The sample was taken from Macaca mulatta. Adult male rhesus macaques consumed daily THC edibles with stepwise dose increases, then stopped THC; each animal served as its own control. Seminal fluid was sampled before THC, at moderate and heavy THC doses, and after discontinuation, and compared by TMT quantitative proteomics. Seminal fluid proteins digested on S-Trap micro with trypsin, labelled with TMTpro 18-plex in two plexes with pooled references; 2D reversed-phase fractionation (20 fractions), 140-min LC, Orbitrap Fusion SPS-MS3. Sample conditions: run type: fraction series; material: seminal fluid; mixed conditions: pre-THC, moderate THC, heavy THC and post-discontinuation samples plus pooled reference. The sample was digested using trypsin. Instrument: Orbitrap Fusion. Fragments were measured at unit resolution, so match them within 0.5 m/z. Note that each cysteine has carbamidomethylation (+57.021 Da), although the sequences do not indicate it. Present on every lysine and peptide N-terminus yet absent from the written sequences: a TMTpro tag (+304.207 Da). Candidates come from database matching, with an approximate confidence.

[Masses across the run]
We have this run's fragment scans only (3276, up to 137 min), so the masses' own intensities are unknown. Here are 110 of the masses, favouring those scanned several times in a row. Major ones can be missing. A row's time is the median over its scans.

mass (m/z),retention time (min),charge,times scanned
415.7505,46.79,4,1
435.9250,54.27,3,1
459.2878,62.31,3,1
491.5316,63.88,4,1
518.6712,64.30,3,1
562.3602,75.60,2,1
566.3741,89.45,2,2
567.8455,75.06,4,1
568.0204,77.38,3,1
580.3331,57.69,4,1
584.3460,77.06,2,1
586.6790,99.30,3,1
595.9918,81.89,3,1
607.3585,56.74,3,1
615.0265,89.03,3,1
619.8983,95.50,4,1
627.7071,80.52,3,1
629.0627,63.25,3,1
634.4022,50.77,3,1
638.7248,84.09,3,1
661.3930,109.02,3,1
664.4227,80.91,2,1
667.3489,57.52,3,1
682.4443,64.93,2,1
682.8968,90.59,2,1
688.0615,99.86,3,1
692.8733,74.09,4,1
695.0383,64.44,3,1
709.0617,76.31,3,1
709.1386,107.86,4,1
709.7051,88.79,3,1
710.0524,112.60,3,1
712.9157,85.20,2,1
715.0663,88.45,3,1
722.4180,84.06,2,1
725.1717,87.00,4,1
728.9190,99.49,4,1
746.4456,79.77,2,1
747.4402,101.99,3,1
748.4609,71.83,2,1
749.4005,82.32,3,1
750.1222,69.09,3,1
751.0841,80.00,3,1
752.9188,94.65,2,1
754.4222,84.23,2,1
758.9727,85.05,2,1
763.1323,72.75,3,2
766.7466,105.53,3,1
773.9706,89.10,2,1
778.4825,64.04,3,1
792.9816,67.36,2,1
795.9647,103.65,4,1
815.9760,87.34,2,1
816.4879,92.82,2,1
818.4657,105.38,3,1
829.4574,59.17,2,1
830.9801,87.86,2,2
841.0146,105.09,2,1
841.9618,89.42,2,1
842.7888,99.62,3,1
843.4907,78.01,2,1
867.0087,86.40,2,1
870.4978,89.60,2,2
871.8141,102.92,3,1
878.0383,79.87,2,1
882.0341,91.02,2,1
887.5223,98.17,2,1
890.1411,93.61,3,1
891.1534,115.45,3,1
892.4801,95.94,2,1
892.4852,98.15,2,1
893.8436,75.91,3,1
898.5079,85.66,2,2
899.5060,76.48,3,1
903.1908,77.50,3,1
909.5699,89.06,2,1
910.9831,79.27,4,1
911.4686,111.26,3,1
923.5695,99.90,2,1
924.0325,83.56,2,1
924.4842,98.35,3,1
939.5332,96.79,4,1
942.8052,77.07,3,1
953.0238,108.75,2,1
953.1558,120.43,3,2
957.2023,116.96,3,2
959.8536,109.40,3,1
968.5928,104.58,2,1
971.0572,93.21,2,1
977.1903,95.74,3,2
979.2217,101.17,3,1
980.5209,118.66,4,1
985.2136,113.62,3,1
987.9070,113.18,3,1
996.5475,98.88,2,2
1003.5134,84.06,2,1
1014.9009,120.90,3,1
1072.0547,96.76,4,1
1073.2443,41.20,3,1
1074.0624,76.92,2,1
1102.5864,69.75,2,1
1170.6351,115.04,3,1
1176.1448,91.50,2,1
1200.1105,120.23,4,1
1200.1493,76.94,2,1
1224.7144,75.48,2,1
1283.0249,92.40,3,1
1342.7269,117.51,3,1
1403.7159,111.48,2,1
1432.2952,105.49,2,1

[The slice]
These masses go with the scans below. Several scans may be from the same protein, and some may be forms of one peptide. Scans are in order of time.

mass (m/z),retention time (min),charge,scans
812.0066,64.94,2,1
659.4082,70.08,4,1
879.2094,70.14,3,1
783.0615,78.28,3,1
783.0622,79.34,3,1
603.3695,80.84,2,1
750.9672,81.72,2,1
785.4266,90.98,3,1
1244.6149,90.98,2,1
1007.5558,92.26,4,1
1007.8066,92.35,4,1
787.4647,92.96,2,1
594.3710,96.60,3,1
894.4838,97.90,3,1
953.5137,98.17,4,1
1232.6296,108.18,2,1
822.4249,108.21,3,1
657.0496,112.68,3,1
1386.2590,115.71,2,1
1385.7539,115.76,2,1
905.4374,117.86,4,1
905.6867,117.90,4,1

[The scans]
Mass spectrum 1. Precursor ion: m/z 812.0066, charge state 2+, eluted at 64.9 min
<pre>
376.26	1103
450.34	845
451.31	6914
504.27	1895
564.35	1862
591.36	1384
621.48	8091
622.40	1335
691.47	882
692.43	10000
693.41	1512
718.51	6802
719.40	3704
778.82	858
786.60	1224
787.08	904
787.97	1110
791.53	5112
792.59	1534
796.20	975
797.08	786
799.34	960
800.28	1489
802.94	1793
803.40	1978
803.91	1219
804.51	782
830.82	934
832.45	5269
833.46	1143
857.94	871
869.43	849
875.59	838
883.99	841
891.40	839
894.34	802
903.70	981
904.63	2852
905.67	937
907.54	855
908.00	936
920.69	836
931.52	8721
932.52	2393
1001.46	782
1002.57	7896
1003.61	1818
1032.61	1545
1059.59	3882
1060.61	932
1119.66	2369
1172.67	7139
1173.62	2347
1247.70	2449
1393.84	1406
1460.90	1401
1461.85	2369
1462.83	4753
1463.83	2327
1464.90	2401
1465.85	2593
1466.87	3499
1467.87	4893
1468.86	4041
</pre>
Top candidate: AQSQLVAGIK, very high
Source protein: Cystatin E/M (CST6, A0A5F8AIP9)
Identified fragments: y1 at 451.31, y2 at 564.35, y3 at 621.48, y4 at 692.43, y5 at 791.53, y6 at 904.63, y7 at 1032.61, y8 at 1119.66, y9 at 1247.70, b1 at 376.26, b2 at 504.27, b3 at 591.36, b5 at 832.45, b6 at 931.52, b7 at 1002.57, b8 at 1059.59, b9 at 1172.67, a4 at 691.47, parent-H2O++ at 802.94, y3 M+1 at 622.40, y4 M+1 at 693.41, y5 M+1 at 792.59, b5 M+1 at 833.46, y6 M+1 at 905.67, b6 M+1 at 932.52, b7 M+1 at 1003.61, b8 M+1 at 1060.61, b9 M+1 at 1173.62

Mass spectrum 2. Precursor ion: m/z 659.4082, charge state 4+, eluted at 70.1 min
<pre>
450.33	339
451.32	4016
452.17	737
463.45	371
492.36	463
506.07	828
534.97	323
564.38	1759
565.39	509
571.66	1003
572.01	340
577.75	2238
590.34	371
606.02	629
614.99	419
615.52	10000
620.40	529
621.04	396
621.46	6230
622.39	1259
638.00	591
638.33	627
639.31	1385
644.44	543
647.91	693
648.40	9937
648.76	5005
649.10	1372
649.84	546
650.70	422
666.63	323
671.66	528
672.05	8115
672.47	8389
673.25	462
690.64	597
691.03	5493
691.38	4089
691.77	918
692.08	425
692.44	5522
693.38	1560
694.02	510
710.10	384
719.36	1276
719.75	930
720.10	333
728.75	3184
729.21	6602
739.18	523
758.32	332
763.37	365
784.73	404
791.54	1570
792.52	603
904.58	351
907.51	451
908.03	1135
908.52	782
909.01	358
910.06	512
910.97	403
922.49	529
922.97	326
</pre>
Against scan 1, the neutral mass is about 1011.61 Da heavier. Recurring here: scan 1's y1, y2, y3, y4, y5 and y6.
Top candidate: DTHIIKAQSQLVAGIK, very high
Source protein: Cystatin E/M (CST6, A0A5F8AIP9)
Identified fragments: y1 at 451.32, y2 at 564.38, y3 at 621.46, y4 at 692.44, y5 at 791.54, y6 at 904.58, b8+++ at 506.07, b10+++ at 577.75, b12+++ at 648.40, b13+++ at 672.05, b14+++ at 691.03, b15+++ at 728.75, b11+++ or y9-H2O++ at 615.52, y1 M+1 at 452.17, y2 M+1 at 565.39, y3 M+1 at 622.39, y4 M+1 at 693.38, y5 M+1 at 792.52

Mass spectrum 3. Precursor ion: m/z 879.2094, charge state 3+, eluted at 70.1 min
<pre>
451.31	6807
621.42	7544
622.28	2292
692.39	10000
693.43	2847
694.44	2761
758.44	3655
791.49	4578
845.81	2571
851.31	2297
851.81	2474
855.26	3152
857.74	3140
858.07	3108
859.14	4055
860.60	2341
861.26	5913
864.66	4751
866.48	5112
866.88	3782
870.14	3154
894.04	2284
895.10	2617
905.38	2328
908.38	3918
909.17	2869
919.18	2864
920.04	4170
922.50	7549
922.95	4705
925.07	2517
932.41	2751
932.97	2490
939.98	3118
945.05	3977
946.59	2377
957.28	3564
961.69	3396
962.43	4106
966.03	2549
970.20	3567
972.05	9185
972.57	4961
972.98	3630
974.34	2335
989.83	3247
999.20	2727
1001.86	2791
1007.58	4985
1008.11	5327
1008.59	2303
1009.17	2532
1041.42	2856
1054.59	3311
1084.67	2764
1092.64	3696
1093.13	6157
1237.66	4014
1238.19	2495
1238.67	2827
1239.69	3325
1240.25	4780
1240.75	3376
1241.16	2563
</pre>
Top candidate: DTHIIKAQSQLVAGIK as its M+1 isotope, very high
Source protein: Cystatin E/M (CST6, A0A5F8AIP9)
Identified fragments: y1 at 451.31, y3 at 621.42, y4 at 692.39, y5 at 791.49, y12++ at 932.41, b8++ at 758.44, b11++ at 922.50, b12++ at 972.05, b13++ at 1007.58, b15++ at 1093.13, b10++ or b5-H2O at 866.48, y3 M+1 at 622.28, y4 M+1 at 693.43

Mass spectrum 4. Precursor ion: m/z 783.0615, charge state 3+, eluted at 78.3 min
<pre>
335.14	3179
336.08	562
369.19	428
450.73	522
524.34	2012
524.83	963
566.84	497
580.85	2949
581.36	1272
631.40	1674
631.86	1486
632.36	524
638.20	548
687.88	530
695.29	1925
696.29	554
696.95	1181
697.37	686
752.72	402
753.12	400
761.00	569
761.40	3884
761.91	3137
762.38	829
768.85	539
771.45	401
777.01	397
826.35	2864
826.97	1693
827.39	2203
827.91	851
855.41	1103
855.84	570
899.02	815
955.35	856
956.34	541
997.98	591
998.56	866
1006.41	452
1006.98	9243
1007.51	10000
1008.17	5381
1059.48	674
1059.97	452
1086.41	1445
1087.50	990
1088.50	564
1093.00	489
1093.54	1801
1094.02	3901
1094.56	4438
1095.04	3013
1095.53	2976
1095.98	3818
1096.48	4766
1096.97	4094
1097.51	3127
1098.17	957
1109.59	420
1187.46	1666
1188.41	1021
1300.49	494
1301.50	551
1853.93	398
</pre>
Top candidate: KYFLTMEMGSTDCR, very high
Source protein: Cystatin E/M (CST6, A0A5F8AIP9)
Identified fragments: y2 at 335.14, y5 at 638.20, y6 at 695.29, y7 at 826.35, y8 at 955.35, y9 at 1086.41, y10 at 1187.46, y11 at 1300.49, b1++ at 369.19, b2++ at 450.73, b3++ at 524.34, b4++ at 580.85, b5++ at 631.40, b6++ at 696.95, b7++ at 761.40, b8++ at 826.97, b9++ at 855.41, b10++ at 899.02, b12++ at 1007.51, b12-H2O++ at 997.98, y6 M+1 at 696.29, y8 M+1 at 956.34, y9 M+1 at 1087.50, y10 M+1 at 1188.41

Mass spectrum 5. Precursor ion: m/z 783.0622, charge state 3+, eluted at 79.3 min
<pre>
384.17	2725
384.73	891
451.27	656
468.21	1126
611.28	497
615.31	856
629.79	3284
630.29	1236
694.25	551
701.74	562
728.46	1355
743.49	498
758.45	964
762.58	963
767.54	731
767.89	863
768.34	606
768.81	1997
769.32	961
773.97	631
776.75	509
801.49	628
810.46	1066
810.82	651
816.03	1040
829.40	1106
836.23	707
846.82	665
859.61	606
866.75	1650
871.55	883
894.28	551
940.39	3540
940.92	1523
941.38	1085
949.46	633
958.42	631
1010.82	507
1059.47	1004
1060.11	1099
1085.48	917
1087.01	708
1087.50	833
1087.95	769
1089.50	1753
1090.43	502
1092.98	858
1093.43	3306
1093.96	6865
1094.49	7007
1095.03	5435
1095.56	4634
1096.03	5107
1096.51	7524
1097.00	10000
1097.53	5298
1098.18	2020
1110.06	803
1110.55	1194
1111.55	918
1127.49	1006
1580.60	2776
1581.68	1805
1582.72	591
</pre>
Top candidate: YFLTMEMGSTDCRK, very high
Source protein: Cystatin E/M (CST6, A0A5F8AIP9)
Identified fragments: y1 at 451.27, y3 at 767.54, y3++ at 384.17, y7 at 1127.49, y8++ at 629.79, y9++ at 694.25, y11++ at 810.46, y12++ at 866.75, y13++ at 940.39, b1 at 468.21, b2 at 615.31, b3 at 728.46, b4 at 829.40, b6 at 1089.50, b7++ at 611.28, b11 at 1580.60, b6 M+1 at 1090.43, b11 M+1 at 1581.68

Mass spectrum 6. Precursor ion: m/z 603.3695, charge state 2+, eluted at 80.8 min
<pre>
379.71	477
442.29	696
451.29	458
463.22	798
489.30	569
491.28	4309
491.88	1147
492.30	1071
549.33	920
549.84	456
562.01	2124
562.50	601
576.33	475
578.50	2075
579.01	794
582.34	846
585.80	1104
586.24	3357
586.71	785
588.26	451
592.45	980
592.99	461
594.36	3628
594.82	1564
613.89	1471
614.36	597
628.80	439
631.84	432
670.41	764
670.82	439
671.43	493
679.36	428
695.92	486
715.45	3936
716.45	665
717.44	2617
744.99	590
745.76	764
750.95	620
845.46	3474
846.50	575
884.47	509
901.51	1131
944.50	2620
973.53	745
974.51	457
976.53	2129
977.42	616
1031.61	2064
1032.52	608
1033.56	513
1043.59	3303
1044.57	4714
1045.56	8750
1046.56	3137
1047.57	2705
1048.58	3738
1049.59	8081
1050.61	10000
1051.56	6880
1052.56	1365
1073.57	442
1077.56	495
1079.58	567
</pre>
Top candidate: WLLQVSR, high
Source protein: Post-GPI attachment to proteins 6 (PGAP6, F7CD90)
Identified fragments: y4 at 489.30, y6 at 715.45, b1 at 491.28, b3 at 717.44, b4 at 845.46, b5 at 944.50, b6 at 1031.61, a1 at 463.22, a2 at 576.33, parent-H2O++ at 594.36, y6 M+1 at 716.45, b4 M+1 at 846.50, b6 M+1 at 1032.52

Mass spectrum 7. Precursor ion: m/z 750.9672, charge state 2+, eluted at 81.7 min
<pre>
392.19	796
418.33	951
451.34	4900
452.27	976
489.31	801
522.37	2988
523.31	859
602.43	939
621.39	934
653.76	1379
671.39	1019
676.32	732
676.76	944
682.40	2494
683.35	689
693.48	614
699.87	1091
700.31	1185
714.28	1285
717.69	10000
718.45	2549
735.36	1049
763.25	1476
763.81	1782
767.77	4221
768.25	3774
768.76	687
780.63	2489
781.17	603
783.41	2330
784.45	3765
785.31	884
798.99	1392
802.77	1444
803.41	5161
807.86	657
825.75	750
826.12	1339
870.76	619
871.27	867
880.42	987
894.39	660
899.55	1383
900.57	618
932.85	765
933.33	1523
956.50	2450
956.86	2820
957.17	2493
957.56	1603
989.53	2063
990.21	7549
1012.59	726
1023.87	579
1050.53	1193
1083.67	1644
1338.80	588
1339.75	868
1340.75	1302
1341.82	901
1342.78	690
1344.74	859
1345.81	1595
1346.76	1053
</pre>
Top candidate: LAIDYGIK, low; else LALDYGIK, low
The sequence fits with Ile and with Leu.
Source protein: small monomeric GTPase (RAB8B, A0A5F8AJ37)
Identified fragments under the best match: y1 at 451.34, y3 at 621.39, y4 at 784.45, y5 at 899.55, y6 at 1012.59, y7 at 1083.67, b1 at 418.33, b2 at 489.31, b3 at 602.43, b5 at 880.42, b7 at 1050.53, y1 M+1 at 452.27, y4 M+1 at 785.31, y5 M+1 at 900.57

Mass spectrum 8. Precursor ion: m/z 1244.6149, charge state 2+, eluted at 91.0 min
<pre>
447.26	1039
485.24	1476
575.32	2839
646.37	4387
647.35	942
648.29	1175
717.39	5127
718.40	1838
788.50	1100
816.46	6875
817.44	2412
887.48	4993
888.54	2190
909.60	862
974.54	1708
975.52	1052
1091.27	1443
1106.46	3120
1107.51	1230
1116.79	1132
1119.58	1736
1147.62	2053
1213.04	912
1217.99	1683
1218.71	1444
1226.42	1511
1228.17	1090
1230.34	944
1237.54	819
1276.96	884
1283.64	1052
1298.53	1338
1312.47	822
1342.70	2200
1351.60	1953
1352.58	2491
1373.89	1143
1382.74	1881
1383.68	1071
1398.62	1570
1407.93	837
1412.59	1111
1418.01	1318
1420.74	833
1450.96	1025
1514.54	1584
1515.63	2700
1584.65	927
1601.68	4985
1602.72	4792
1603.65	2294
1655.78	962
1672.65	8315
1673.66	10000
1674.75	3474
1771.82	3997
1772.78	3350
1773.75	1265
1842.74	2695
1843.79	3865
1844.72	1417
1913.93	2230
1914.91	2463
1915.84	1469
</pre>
Top candidate: AAQAAVASYNMGSNSLYYFR, very high
Source protein: Cystatin E/M (CST6, A0A5F8AIP9)
Identified fragments: y3 at 485.24, y4 at 648.29, y9 at 1106.46, y10 at 1237.54, y11 at 1351.60, y12 at 1514.54, y13 at 1601.68, y14 at 1672.65, y15 at 1771.82, y16 at 1842.74, y17 at 1913.93, b2 at 447.26, b3 at 575.32, b4 at 646.37, b5 at 717.39, b6 at 816.46, b7 at 887.48, b8 at 974.54, b11 at 1382.74, y13-NH3 at 1584.65, y14-NH3 at 1655.78, b9-H2O at 1119.58, a6 at 788.50, b4 M+1 at 647.35, b5 M+1 at 718.40, b6 M+1 at 817.44, b7 M+1 at 888.54, b8 M+1 at 975.52, y9 M+1 at 1107.51, b11 M+1 at 1383.68, y13 M+1 at 1602.72, y14 M+1 at 1673.66, y15 M+1 at 1772.78, y17 M+1 at 1914.91

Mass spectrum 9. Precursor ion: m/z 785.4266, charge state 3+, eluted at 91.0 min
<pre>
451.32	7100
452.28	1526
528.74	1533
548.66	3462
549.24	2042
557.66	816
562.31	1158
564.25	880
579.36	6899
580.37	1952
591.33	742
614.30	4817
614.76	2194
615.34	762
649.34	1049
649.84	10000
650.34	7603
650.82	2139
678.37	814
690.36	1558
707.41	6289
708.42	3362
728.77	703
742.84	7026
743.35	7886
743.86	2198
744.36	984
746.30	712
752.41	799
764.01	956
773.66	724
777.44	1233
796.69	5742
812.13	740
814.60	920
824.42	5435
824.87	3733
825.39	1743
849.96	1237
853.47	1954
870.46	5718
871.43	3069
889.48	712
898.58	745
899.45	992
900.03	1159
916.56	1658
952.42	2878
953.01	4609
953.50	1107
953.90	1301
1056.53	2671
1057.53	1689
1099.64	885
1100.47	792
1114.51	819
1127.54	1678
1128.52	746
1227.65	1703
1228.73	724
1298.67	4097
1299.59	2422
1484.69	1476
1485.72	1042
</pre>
Top candidate: ASQSVSSYLAWYQQK, very high
Source protein: Ig-like domain-containing protein (F7A8G3)
Identified fragments: y1 at 451.32, y2 at 579.36, y3 at 707.41, y4 at 870.46, y5 at 1056.53, y5++ at 528.74, y6 at 1127.54, y6++ at 564.25, y9++ at 746.30, b3 at 591.33, b4 at 678.37, b5 at 777.44, b8 at 1114.51, b8++ at 557.66, b9 at 1227.65, b9++ at 614.30, b10 at 1298.67, b10++ at 649.84, b11 at 1484.69, b11++ at 743.35, b12++ at 824.42, b14++ at 952.42, y2-NH3 at 562.31, y3-NH3 at 690.36, y4-NH3 at 853.47, y1 M+1 at 452.28, y2 M+1 at 580.37, y3 M+1 at 708.42, y4 M+1 at 871.43, y5 M+1 at 1057.53, y6 M+1 at 1128.52, b9 M+1 at 1228.73, b10 M+1 at 1299.59, b11 M+1 at 1485.72

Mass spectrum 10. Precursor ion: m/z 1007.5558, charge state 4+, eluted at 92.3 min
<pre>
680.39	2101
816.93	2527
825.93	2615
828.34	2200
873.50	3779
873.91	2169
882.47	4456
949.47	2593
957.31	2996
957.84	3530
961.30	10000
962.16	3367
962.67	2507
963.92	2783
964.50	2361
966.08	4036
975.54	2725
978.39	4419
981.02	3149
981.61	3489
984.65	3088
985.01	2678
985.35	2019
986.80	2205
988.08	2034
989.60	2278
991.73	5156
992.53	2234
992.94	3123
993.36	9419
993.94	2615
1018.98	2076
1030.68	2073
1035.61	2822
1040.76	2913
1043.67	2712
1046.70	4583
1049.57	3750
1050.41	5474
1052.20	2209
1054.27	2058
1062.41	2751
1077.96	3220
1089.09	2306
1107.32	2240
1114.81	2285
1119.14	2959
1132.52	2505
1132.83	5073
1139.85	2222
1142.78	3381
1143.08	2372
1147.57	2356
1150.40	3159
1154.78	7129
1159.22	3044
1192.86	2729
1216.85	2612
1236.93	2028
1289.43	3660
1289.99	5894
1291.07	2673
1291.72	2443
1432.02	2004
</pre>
Top candidate: GKSPDEVLESIYGLM[Oxidation]EGKDPATTGATK, very high
Source protein: Tubulin polymerization promoting protein family member 2 (TPPP2, F7GL65)
Identified fragments: y4 at 680.39, y6 at 882.47, y8 at 1050.41, y13++ at 966.08, y16++ at 1132.83, b4 at 978.39, b10++ at 825.93, b12++ at 963.92, b18++ at 1432.02, b19+++ at 993.36, b25+++ at 1159.22, y9-H2O at 1147.57

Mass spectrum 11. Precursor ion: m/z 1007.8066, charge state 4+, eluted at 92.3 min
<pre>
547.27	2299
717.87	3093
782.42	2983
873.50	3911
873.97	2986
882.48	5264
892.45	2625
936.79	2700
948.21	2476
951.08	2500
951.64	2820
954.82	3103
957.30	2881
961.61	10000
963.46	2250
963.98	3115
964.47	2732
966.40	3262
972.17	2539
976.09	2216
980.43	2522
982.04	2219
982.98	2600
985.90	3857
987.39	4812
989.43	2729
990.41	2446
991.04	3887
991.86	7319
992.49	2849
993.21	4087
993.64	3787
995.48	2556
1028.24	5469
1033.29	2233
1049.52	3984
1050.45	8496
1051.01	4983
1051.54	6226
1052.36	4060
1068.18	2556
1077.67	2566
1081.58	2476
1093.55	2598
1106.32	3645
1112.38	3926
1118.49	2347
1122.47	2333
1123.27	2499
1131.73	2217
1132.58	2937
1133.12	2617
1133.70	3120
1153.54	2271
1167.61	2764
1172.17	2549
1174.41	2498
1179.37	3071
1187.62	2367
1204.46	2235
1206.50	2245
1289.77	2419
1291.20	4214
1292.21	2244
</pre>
Top candidate: GKSPDEVLESIYGLM[Oxidation]EGKDPATTGATK as its M+1 isotope, high
Source protein: Tubulin polymerization promoting protein family member 2 (TPPP2, F7GL65)
Identified fragments: y6 at 882.48, y8 at 1050.45, y12++ at 892.45, y13++ at 966.40, y15++ at 1051.01, y16++ at 1132.58, b5 at 1093.55, b5++ at 547.27, b8++ at 717.87, b9++ at 782.42, b12++ at 963.98, b13++ at 992.49, b15++ at 1122.47

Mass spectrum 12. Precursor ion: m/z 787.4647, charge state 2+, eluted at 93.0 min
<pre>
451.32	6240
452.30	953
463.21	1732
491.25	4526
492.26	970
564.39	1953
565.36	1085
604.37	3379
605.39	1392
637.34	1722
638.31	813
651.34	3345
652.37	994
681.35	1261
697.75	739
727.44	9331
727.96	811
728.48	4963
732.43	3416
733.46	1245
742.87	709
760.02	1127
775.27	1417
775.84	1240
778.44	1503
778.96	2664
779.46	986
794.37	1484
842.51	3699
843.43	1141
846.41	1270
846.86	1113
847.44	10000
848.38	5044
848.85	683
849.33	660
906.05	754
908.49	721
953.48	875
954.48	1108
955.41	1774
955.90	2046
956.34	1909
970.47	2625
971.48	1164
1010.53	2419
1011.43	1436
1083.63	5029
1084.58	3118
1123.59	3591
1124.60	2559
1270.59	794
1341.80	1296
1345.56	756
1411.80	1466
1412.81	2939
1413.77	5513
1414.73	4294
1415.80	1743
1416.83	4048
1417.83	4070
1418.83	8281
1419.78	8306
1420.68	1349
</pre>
Top candidate: WLQDYLK, very high
Source protein: Mucin-like 1 (MUCL1, A0A0E4FJP8)
Identified fragments: y1 at 451.32, y2 at 564.39, y3 at 727.44, y4 at 842.51, y5 at 970.47, y6 at 1083.63, b1 at 491.25, b2 at 604.37, b3 at 732.43, b4 at 847.44, b5 at 1010.53, b6 at 1123.59, y5-NH3 at 953.48, a1 at 463.21, parent-H2O++ at 778.44, y1 M+1 at 452.30, b1 M+1 at 492.26, b2 M+1 at 605.39, b3 M+1 at 733.46, y4 M+1 at 843.43, b4 M+1 at 848.38, y5 M+1 at 971.48, b5 M+1 at 1011.43, y6 M+1 at 1084.58, b6 M+1 at 1124.60

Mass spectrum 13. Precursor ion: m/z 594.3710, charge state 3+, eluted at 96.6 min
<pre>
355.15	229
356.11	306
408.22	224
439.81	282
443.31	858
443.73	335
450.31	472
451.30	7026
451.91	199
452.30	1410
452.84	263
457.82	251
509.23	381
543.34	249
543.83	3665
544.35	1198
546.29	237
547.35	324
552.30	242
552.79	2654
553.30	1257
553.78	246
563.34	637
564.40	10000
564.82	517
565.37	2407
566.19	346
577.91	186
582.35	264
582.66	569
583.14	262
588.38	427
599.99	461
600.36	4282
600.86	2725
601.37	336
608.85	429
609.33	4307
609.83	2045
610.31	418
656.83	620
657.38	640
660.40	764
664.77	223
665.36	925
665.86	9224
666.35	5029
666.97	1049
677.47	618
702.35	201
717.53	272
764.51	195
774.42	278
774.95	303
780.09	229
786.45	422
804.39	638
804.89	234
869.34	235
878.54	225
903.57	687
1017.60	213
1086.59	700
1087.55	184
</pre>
Top candidate: ELLGSVNSLLK, very high
Source protein: Nucleotide exchange factor SIL1 (SIL1, A0A1D5Q250)
Identified fragments: y1 at 451.30, y2 at 564.40, y3 at 677.47, y4 at 764.51, y5 at 878.54, y5++ at 439.81, b4 at 717.53, b5 at 804.39, b6 at 903.57, b7 at 1017.60, b8++ at 553.30, b9++ at 609.33, b10++ at 665.86, y10-H2O++ at 665.36, b5-H2O at 786.45, b6-H2O++ at 443.31, b8-H2O at 1086.59, b8-H2O++ at 543.83, b9-H2O++ at 600.36

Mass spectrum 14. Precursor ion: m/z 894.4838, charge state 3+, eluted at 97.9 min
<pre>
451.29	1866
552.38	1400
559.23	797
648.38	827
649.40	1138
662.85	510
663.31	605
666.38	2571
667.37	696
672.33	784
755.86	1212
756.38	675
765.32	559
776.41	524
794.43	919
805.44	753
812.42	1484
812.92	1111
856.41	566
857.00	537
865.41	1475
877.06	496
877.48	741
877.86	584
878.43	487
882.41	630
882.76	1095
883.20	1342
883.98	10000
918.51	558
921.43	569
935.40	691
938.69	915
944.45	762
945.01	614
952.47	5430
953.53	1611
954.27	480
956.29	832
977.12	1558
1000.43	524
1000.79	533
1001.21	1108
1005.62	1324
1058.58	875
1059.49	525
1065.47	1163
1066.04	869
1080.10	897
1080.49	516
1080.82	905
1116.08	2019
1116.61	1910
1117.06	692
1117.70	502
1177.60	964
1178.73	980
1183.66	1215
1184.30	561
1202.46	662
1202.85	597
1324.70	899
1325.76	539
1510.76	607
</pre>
Top candidate: TLQGTFPGAFGELYTQNTK, very high
Source protein: Glypican-1 (GPC1, A0A5F7ZKH7)
Identified fragments: y1 at 451.29, y2 at 552.38, y3 at 666.38, y4 at 794.43, y6 at 1058.58, y13++ at 865.41, b5 at 805.44, b6 at 952.47, b9 at 1177.60, b10 at 1324.70, b10++ at 662.85, b12 at 1510.76, b12++ at 755.86, b13++ at 812.42, b15++ at 944.45, b17++ at 1065.47, b18++ at 1116.08, y3-H2O at 648.38, y3-NH3 at 649.40, y4-H2O at 776.41, y5-H2O at 877.48, y13-H2O++ at 856.41, y3 M+1 at 667.37, b6 M+1 at 953.53, y6 M+1 at 1059.49, b10 M+1 at 1325.76

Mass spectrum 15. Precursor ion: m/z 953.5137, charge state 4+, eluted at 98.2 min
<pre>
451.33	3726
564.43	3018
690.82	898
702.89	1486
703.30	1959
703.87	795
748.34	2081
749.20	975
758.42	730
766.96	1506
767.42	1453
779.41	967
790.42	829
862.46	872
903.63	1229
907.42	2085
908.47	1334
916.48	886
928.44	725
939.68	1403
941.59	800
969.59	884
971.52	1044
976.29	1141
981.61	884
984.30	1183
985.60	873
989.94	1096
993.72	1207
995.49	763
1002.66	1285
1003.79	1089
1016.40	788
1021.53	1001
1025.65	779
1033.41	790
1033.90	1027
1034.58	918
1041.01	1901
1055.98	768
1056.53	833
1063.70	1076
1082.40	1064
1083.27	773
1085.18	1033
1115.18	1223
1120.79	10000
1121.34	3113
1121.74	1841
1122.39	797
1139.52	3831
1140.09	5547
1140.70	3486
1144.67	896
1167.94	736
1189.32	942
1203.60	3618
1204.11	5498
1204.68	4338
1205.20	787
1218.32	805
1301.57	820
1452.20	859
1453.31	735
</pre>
Top candidate: FSLESLGISSLQTSEHGTVQPGETIQSQIK as its M+1 isotope, high
Source protein: Protein-glutamine gamma-glutamyltransferase 4 (TGM4, A0A5F8AHV0)
Identified fragments: y1 at 451.33, y2 at 564.43, y4 at 779.41, y5 at 907.42, y7 at 1121.34, y10++ at 702.89, y11++ at 766.96, b6 at 981.61, b19++ at 1140.09, b20++ at 1204.11, b25++ at 1452.20, y5 M+1 at 908.47

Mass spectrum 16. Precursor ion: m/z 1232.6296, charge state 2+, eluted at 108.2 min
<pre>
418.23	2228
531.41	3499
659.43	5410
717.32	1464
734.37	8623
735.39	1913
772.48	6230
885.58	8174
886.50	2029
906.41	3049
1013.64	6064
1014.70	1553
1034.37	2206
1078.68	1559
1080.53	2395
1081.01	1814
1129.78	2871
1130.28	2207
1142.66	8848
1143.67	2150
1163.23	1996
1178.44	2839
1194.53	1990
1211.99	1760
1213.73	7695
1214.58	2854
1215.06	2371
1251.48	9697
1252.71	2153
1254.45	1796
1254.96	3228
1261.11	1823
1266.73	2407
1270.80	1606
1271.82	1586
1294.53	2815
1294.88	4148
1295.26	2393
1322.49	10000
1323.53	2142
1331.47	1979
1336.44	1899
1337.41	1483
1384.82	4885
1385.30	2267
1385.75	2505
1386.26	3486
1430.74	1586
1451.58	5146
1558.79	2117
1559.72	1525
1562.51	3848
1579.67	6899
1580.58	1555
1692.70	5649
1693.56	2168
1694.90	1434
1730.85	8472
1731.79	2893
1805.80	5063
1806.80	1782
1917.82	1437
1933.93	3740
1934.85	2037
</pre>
Top candidate: LLQLLQEAGCQGDCAGALSR, very high
Source protein: Prominin 2 (PROM2, A0A5F8ALX6)
Identified fragments: y7 at 734.37, y9 at 906.41, y10 at 1034.37, y11 at 1194.53, y12 at 1251.48, y13 at 1322.49, y14 at 1451.58, y15 at 1579.67, y16 at 1692.70, y17 at 1805.80, y18 at 1933.93, b1 at 418.23, b2 at 531.41, b3 at 659.43, b4 at 772.48, b5 at 885.58, b6 at 1013.64, b7 at 1142.66, b8 at 1213.73, b9 at 1270.80, b10 at 1430.74, b11 at 1558.79, b13 at 1730.85, y7-NH3 or y14-H2O++ at 717.32, y7 M+1 at 735.39, b5 M+1 at 886.50, b6 M+1 at 1014.70, b7 M+1 at 1143.67, b8 M+1 at 1214.58, b9 M+1 at 1271.82, y13 M+1 at 1323.53, b11 M+1 at 1559.72, y15 M+1 at 1580.58, y16 M+1 at 1693.56, b13 M+1 at 1731.79, y17 M+1 at 1806.80, y18 M+1 at 1934.85

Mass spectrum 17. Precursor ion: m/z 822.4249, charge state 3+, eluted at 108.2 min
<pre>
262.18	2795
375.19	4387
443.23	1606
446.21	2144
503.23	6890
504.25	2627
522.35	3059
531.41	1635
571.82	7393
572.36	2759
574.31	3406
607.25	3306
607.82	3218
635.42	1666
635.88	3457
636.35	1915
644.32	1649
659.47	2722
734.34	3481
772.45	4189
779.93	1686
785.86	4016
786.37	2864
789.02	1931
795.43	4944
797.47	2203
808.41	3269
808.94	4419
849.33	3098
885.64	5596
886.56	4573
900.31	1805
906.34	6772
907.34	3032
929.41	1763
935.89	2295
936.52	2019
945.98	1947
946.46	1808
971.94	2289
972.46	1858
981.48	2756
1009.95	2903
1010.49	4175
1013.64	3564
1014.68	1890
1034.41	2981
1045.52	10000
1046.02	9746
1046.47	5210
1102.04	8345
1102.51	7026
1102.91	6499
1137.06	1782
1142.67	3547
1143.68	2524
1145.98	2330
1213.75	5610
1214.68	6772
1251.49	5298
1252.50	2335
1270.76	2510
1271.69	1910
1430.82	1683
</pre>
Top candidate: LLQLLQEAGCQGDCAGALSR as its M+1 isotope, very high
Source protein: Prominin 2 (PROM2, A0A5F8ALX6)
Identified fragments: y2 at 262.18, y3 at 375.19, y4 at 446.21, y5 at 503.23, y6 at 574.31, y7 at 734.34, y8 at 849.33, y9 at 906.34, y10 at 1034.41, y12 at 1251.49, b2 at 531.41, b3 at 659.47, b4 at 772.45, b5 at 885.64, b6 at 1013.64, b7 at 1142.67, b8 at 1213.75, b9 at 1270.76, b10 at 1430.82, b11++ at 779.93, b12++ at 808.41, b14++ at 945.98, b15++ at 981.48, b16++ at 1010.49, b17++ at 1045.52, b18++ at 1102.04, b19++ at 1145.98, b15-H2O++ at 972.46, b19-H2O++ or b19-NH3++ at 1137.06, y5 M+1 at 504.25, y9 M+1 at 907.34, b6 M+1 at 1014.68, b7 M+1 at 1143.68, y12 M+1 at 1252.50, b9 M+1 at 1271.69

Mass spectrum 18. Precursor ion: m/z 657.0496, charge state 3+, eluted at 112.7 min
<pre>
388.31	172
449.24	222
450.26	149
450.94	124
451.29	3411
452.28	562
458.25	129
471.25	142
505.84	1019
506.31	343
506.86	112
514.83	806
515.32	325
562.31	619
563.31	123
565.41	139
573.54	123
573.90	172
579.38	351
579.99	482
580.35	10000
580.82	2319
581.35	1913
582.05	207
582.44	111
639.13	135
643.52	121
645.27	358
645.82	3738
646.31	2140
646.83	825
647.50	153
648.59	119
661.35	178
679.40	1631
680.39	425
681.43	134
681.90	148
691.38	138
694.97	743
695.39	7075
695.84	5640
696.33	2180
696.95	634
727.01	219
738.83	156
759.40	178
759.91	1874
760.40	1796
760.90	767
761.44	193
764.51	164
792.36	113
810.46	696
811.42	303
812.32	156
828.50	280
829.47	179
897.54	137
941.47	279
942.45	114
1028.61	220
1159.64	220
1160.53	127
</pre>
Top candidate: VDPLVSLMMVEK, very high
Source protein: 26S proteasome regulatory subunit 8 (PSMC5, G7NJ84)
Identified fragments: y1 at 451.29, y2 at 580.35, y3 at 679.40, y5 at 941.47, b5 at 828.50, b7 at 1028.61, b7++ at 514.83, b8 at 1159.64, b8++ at 580.82, b9++ at 645.82, b10++ at 695.39, b11++ at 759.91, b6-H2O++ at 449.24, b7-H2O++ at 505.84, y1 M+1 at 452.28, y3 M+1 at 680.39, b5 M+1 at 829.47, y5 M+1 at 942.45, b8 M+1 at 1160.53

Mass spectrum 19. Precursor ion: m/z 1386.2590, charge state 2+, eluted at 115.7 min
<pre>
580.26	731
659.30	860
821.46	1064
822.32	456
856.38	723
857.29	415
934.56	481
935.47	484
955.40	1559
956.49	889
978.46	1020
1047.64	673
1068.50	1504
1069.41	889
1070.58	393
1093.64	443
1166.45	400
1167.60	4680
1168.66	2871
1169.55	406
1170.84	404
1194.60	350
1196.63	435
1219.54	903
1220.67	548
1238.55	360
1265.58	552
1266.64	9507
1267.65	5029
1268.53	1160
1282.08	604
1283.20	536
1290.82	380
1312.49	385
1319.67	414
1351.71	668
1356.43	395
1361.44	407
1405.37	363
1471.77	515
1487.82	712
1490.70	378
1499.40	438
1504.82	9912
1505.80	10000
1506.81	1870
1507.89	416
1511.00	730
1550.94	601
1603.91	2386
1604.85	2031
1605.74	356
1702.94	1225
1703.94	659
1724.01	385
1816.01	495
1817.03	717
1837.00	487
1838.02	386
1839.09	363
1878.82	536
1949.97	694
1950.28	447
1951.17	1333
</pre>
Top candidate: CDFEVLVVPWQNSSQLLK as its M+1 isotope, high
Source protein: Cystatin E/M (CST6, A0A5F8AIP9)
Identified fragments: y7 at 1093.64, y10 at 1504.82, y11 at 1603.91, y12 at 1702.94, y13 at 1816.01, b2 at 580.26, b4 at 856.38, b5 at 955.40, b6 at 1068.50, b7 at 1167.60, b8 at 1266.64, b13 at 1878.82, y10-NH3 at 1487.82, b4 M+1 at 857.29, b5 M+1 at 956.49, b6 M+1 at 1069.41, b7 M+1 at 1168.66, b8 M+1 at 1267.65, y10 M+1 at 1505.80, y11 M+1 at 1604.85, y12 M+1 at 1703.94

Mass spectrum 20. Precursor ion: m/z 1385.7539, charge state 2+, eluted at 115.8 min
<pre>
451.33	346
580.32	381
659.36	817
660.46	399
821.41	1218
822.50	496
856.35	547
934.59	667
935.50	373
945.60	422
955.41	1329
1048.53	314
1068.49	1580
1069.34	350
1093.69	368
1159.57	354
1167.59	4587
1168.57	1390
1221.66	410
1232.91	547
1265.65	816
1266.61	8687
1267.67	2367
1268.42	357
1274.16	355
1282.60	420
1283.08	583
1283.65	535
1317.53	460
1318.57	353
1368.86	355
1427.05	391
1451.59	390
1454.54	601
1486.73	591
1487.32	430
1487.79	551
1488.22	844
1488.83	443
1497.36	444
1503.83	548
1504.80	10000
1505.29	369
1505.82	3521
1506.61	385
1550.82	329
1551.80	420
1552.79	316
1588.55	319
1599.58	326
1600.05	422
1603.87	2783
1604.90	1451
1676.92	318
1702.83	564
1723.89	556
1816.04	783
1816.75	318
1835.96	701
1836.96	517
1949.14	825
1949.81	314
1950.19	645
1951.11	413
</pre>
Top candidate: CDFEVLVVPWQNSSQLLK, very high
Source protein: Cystatin E/M (CST6, A0A5F8AIP9)
Identified fragments: y1 at 451.33, y7 at 1093.69, y8 at 1221.66, y10 at 1504.80, y11 at 1603.87, y12 at 1702.83, y13 at 1816.04, b2 at 580.32, b4 at 856.35, b5 at 955.41, b6 at 1068.49, b7 at 1167.59, b8 at 1266.61, y3-H2O at 659.36, y10-H2O at 1486.73, b6 M+1 at 1069.34, b7 M+1 at 1168.57, b8 M+1 at 1267.67, y11 M+1 at 1604.90

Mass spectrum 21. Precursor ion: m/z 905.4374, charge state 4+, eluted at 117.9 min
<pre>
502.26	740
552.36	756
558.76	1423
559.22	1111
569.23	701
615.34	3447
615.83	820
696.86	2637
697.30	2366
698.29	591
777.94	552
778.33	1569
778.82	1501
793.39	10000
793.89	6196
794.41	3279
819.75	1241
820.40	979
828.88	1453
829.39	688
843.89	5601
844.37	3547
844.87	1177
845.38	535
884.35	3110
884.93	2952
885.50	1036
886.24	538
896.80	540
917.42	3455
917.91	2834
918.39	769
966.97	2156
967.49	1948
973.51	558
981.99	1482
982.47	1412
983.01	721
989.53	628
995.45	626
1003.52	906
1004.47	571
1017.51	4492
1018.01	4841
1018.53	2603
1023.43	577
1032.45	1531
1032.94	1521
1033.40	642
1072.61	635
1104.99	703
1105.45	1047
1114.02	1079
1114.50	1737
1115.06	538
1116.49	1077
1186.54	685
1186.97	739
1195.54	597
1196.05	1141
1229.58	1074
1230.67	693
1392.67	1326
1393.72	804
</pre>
Top candidate: DWSFYLLYYTEFTPNEKDEYACR, very high
Source protein: Beta-2-microglobulin (B2M, Q6V7J5)
Identified fragments: y4 at 569.23, y10++ at 793.39, y11++ at 843.89, y12++ at 917.42, y13++ at 981.99, y14++ at 1032.45, y16++ at 1196.05, b5 at 1003.52, b6 at 1116.49, b7 at 1229.58, b7++ at 615.34, b8 at 1392.67, b12++ at 966.97, b13++ at 1017.51, y4-NH3 at 552.36, y14-H2O++ at 1023.43, y15-H2O++ at 1104.99, y16-H2O++ at 1186.54, b11-H2O++ at 884.35, y15++ or b15-H2O++ at 1114.02, b5 M+1 at 1004.47, b7 M+1 at 1230.67, b8 M+1 at 1393.72

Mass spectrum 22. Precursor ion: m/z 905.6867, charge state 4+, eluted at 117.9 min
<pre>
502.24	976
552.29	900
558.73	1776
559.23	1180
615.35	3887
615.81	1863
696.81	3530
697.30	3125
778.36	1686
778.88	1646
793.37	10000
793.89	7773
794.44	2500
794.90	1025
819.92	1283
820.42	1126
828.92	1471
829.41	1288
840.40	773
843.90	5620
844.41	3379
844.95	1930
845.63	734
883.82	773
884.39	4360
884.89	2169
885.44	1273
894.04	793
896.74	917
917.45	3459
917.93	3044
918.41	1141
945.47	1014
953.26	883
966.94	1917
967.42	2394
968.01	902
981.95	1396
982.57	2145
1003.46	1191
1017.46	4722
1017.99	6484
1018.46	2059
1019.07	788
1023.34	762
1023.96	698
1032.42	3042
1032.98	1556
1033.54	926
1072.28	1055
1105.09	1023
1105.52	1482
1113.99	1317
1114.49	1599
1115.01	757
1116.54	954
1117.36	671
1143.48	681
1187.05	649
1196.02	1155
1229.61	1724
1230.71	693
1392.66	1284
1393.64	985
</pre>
Top candidate: DWSFYLLYYTEFTPNEKDEYACR as its M+1 isotope, low; else DWSFYLLYYTEFTPN[Deamidated]EKDEYACR, low
The extra dalton could be deamidation or an isotope peak.
Source protein: Beta-2-microglobulin (B2M, Q6V7J5)
Identified fragments under the best match: y10++ at 793.37, y11++ at 843.90, y12++ at 917.45, y13++ at 981.95, y14++ at 1032.42, y16++ at 1196.02, b4 at 840.40, b5 at 1003.46, b6 at 1116.54, b7 at 1229.61, b8 at 1392.66, b12++ at 967.42, b13++ at 1017.99, y4-NH3 at 552.29, y14-H2O++ at 1023.34, b11-H2O++ at 884.39, y15++ or b15-H2O++ at 1113.99, b6 M+1 at 1117.36, b7 M+1 at 1230.71, b8 M+1 at 1393.64

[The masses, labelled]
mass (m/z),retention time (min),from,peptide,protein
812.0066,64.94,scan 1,AQSQLVAGIK,CST6
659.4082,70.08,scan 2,DTHIIKAQSQLVAGIK,CST6
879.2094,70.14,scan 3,DTHIIKAQSQLVAGIK as its M+1 isotope,CST6
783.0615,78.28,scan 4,KYFLTMEMGSTDCR,CST6
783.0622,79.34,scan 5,YFLTMEMGSTDCRK,CST6
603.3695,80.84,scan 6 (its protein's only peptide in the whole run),WLLQVSR,PGAP6 (rests on one peptide)
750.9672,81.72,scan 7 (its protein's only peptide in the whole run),LAIDYGIK (I or L uncertain),RAB8B (rests on one peptide)
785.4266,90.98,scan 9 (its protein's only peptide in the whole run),ASQSVSSYLAWYQQK,Ig-like domain-containing protein (F7A8G3) (rests on one peptide)
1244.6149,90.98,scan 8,AAQAAVASYNMGSNSLYYFR,CST6
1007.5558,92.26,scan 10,GKSPDEVLESIYGLM[Oxidation]EGKDPATTGATK,TPPP2
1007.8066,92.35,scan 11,GKSPDEVLESIYGLM[Oxidation]EGKDPATTGATK as its M+1 isotope,TPPP2
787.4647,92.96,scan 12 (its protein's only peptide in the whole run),WLQDYLK,MUCL1 (rests on one peptide)
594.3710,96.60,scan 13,ELLGSVNSLLK,SIL1
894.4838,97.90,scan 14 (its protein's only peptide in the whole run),TLQGTFPGAFGELYTQNTK,GPC1 (rests on one peptide)
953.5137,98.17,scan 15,FSLESLGISSLQTSEHGTVQPGETIQSQIK as its M+1 isotope,TGM4
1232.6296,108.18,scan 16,LLQLLQEAGCQGDCAGALSR,PROM2
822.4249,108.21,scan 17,LLQLLQEAGCQGDCAGALSR as its M+1 isotope,PROM2
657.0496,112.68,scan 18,VDPLVSLMMVEK,PSMC5
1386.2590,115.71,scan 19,CDFEVLVVPWQNSSQLLK as its M+1 isotope,CST6
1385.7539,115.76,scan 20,CDFEVLVVPWQNSSQLLK,CST6
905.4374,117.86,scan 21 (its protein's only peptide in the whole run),DWSFYLLYYTEFTPNEKDEYACR,B2M (rests on one peptide)
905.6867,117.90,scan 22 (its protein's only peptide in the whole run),DWSFYLLYYTEFTPNEKDEYACR as its M+1 isotope (uncertain),B2M (rests on one peptide)

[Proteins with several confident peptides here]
- Scans 1, 2, 3, 4, 5, 8, 19 and 20: 6 peptides of Cystatin E/M (CST6, A0A5F8AIP9). These scans cover residues 59-108 and 134-151 of its 157 residues.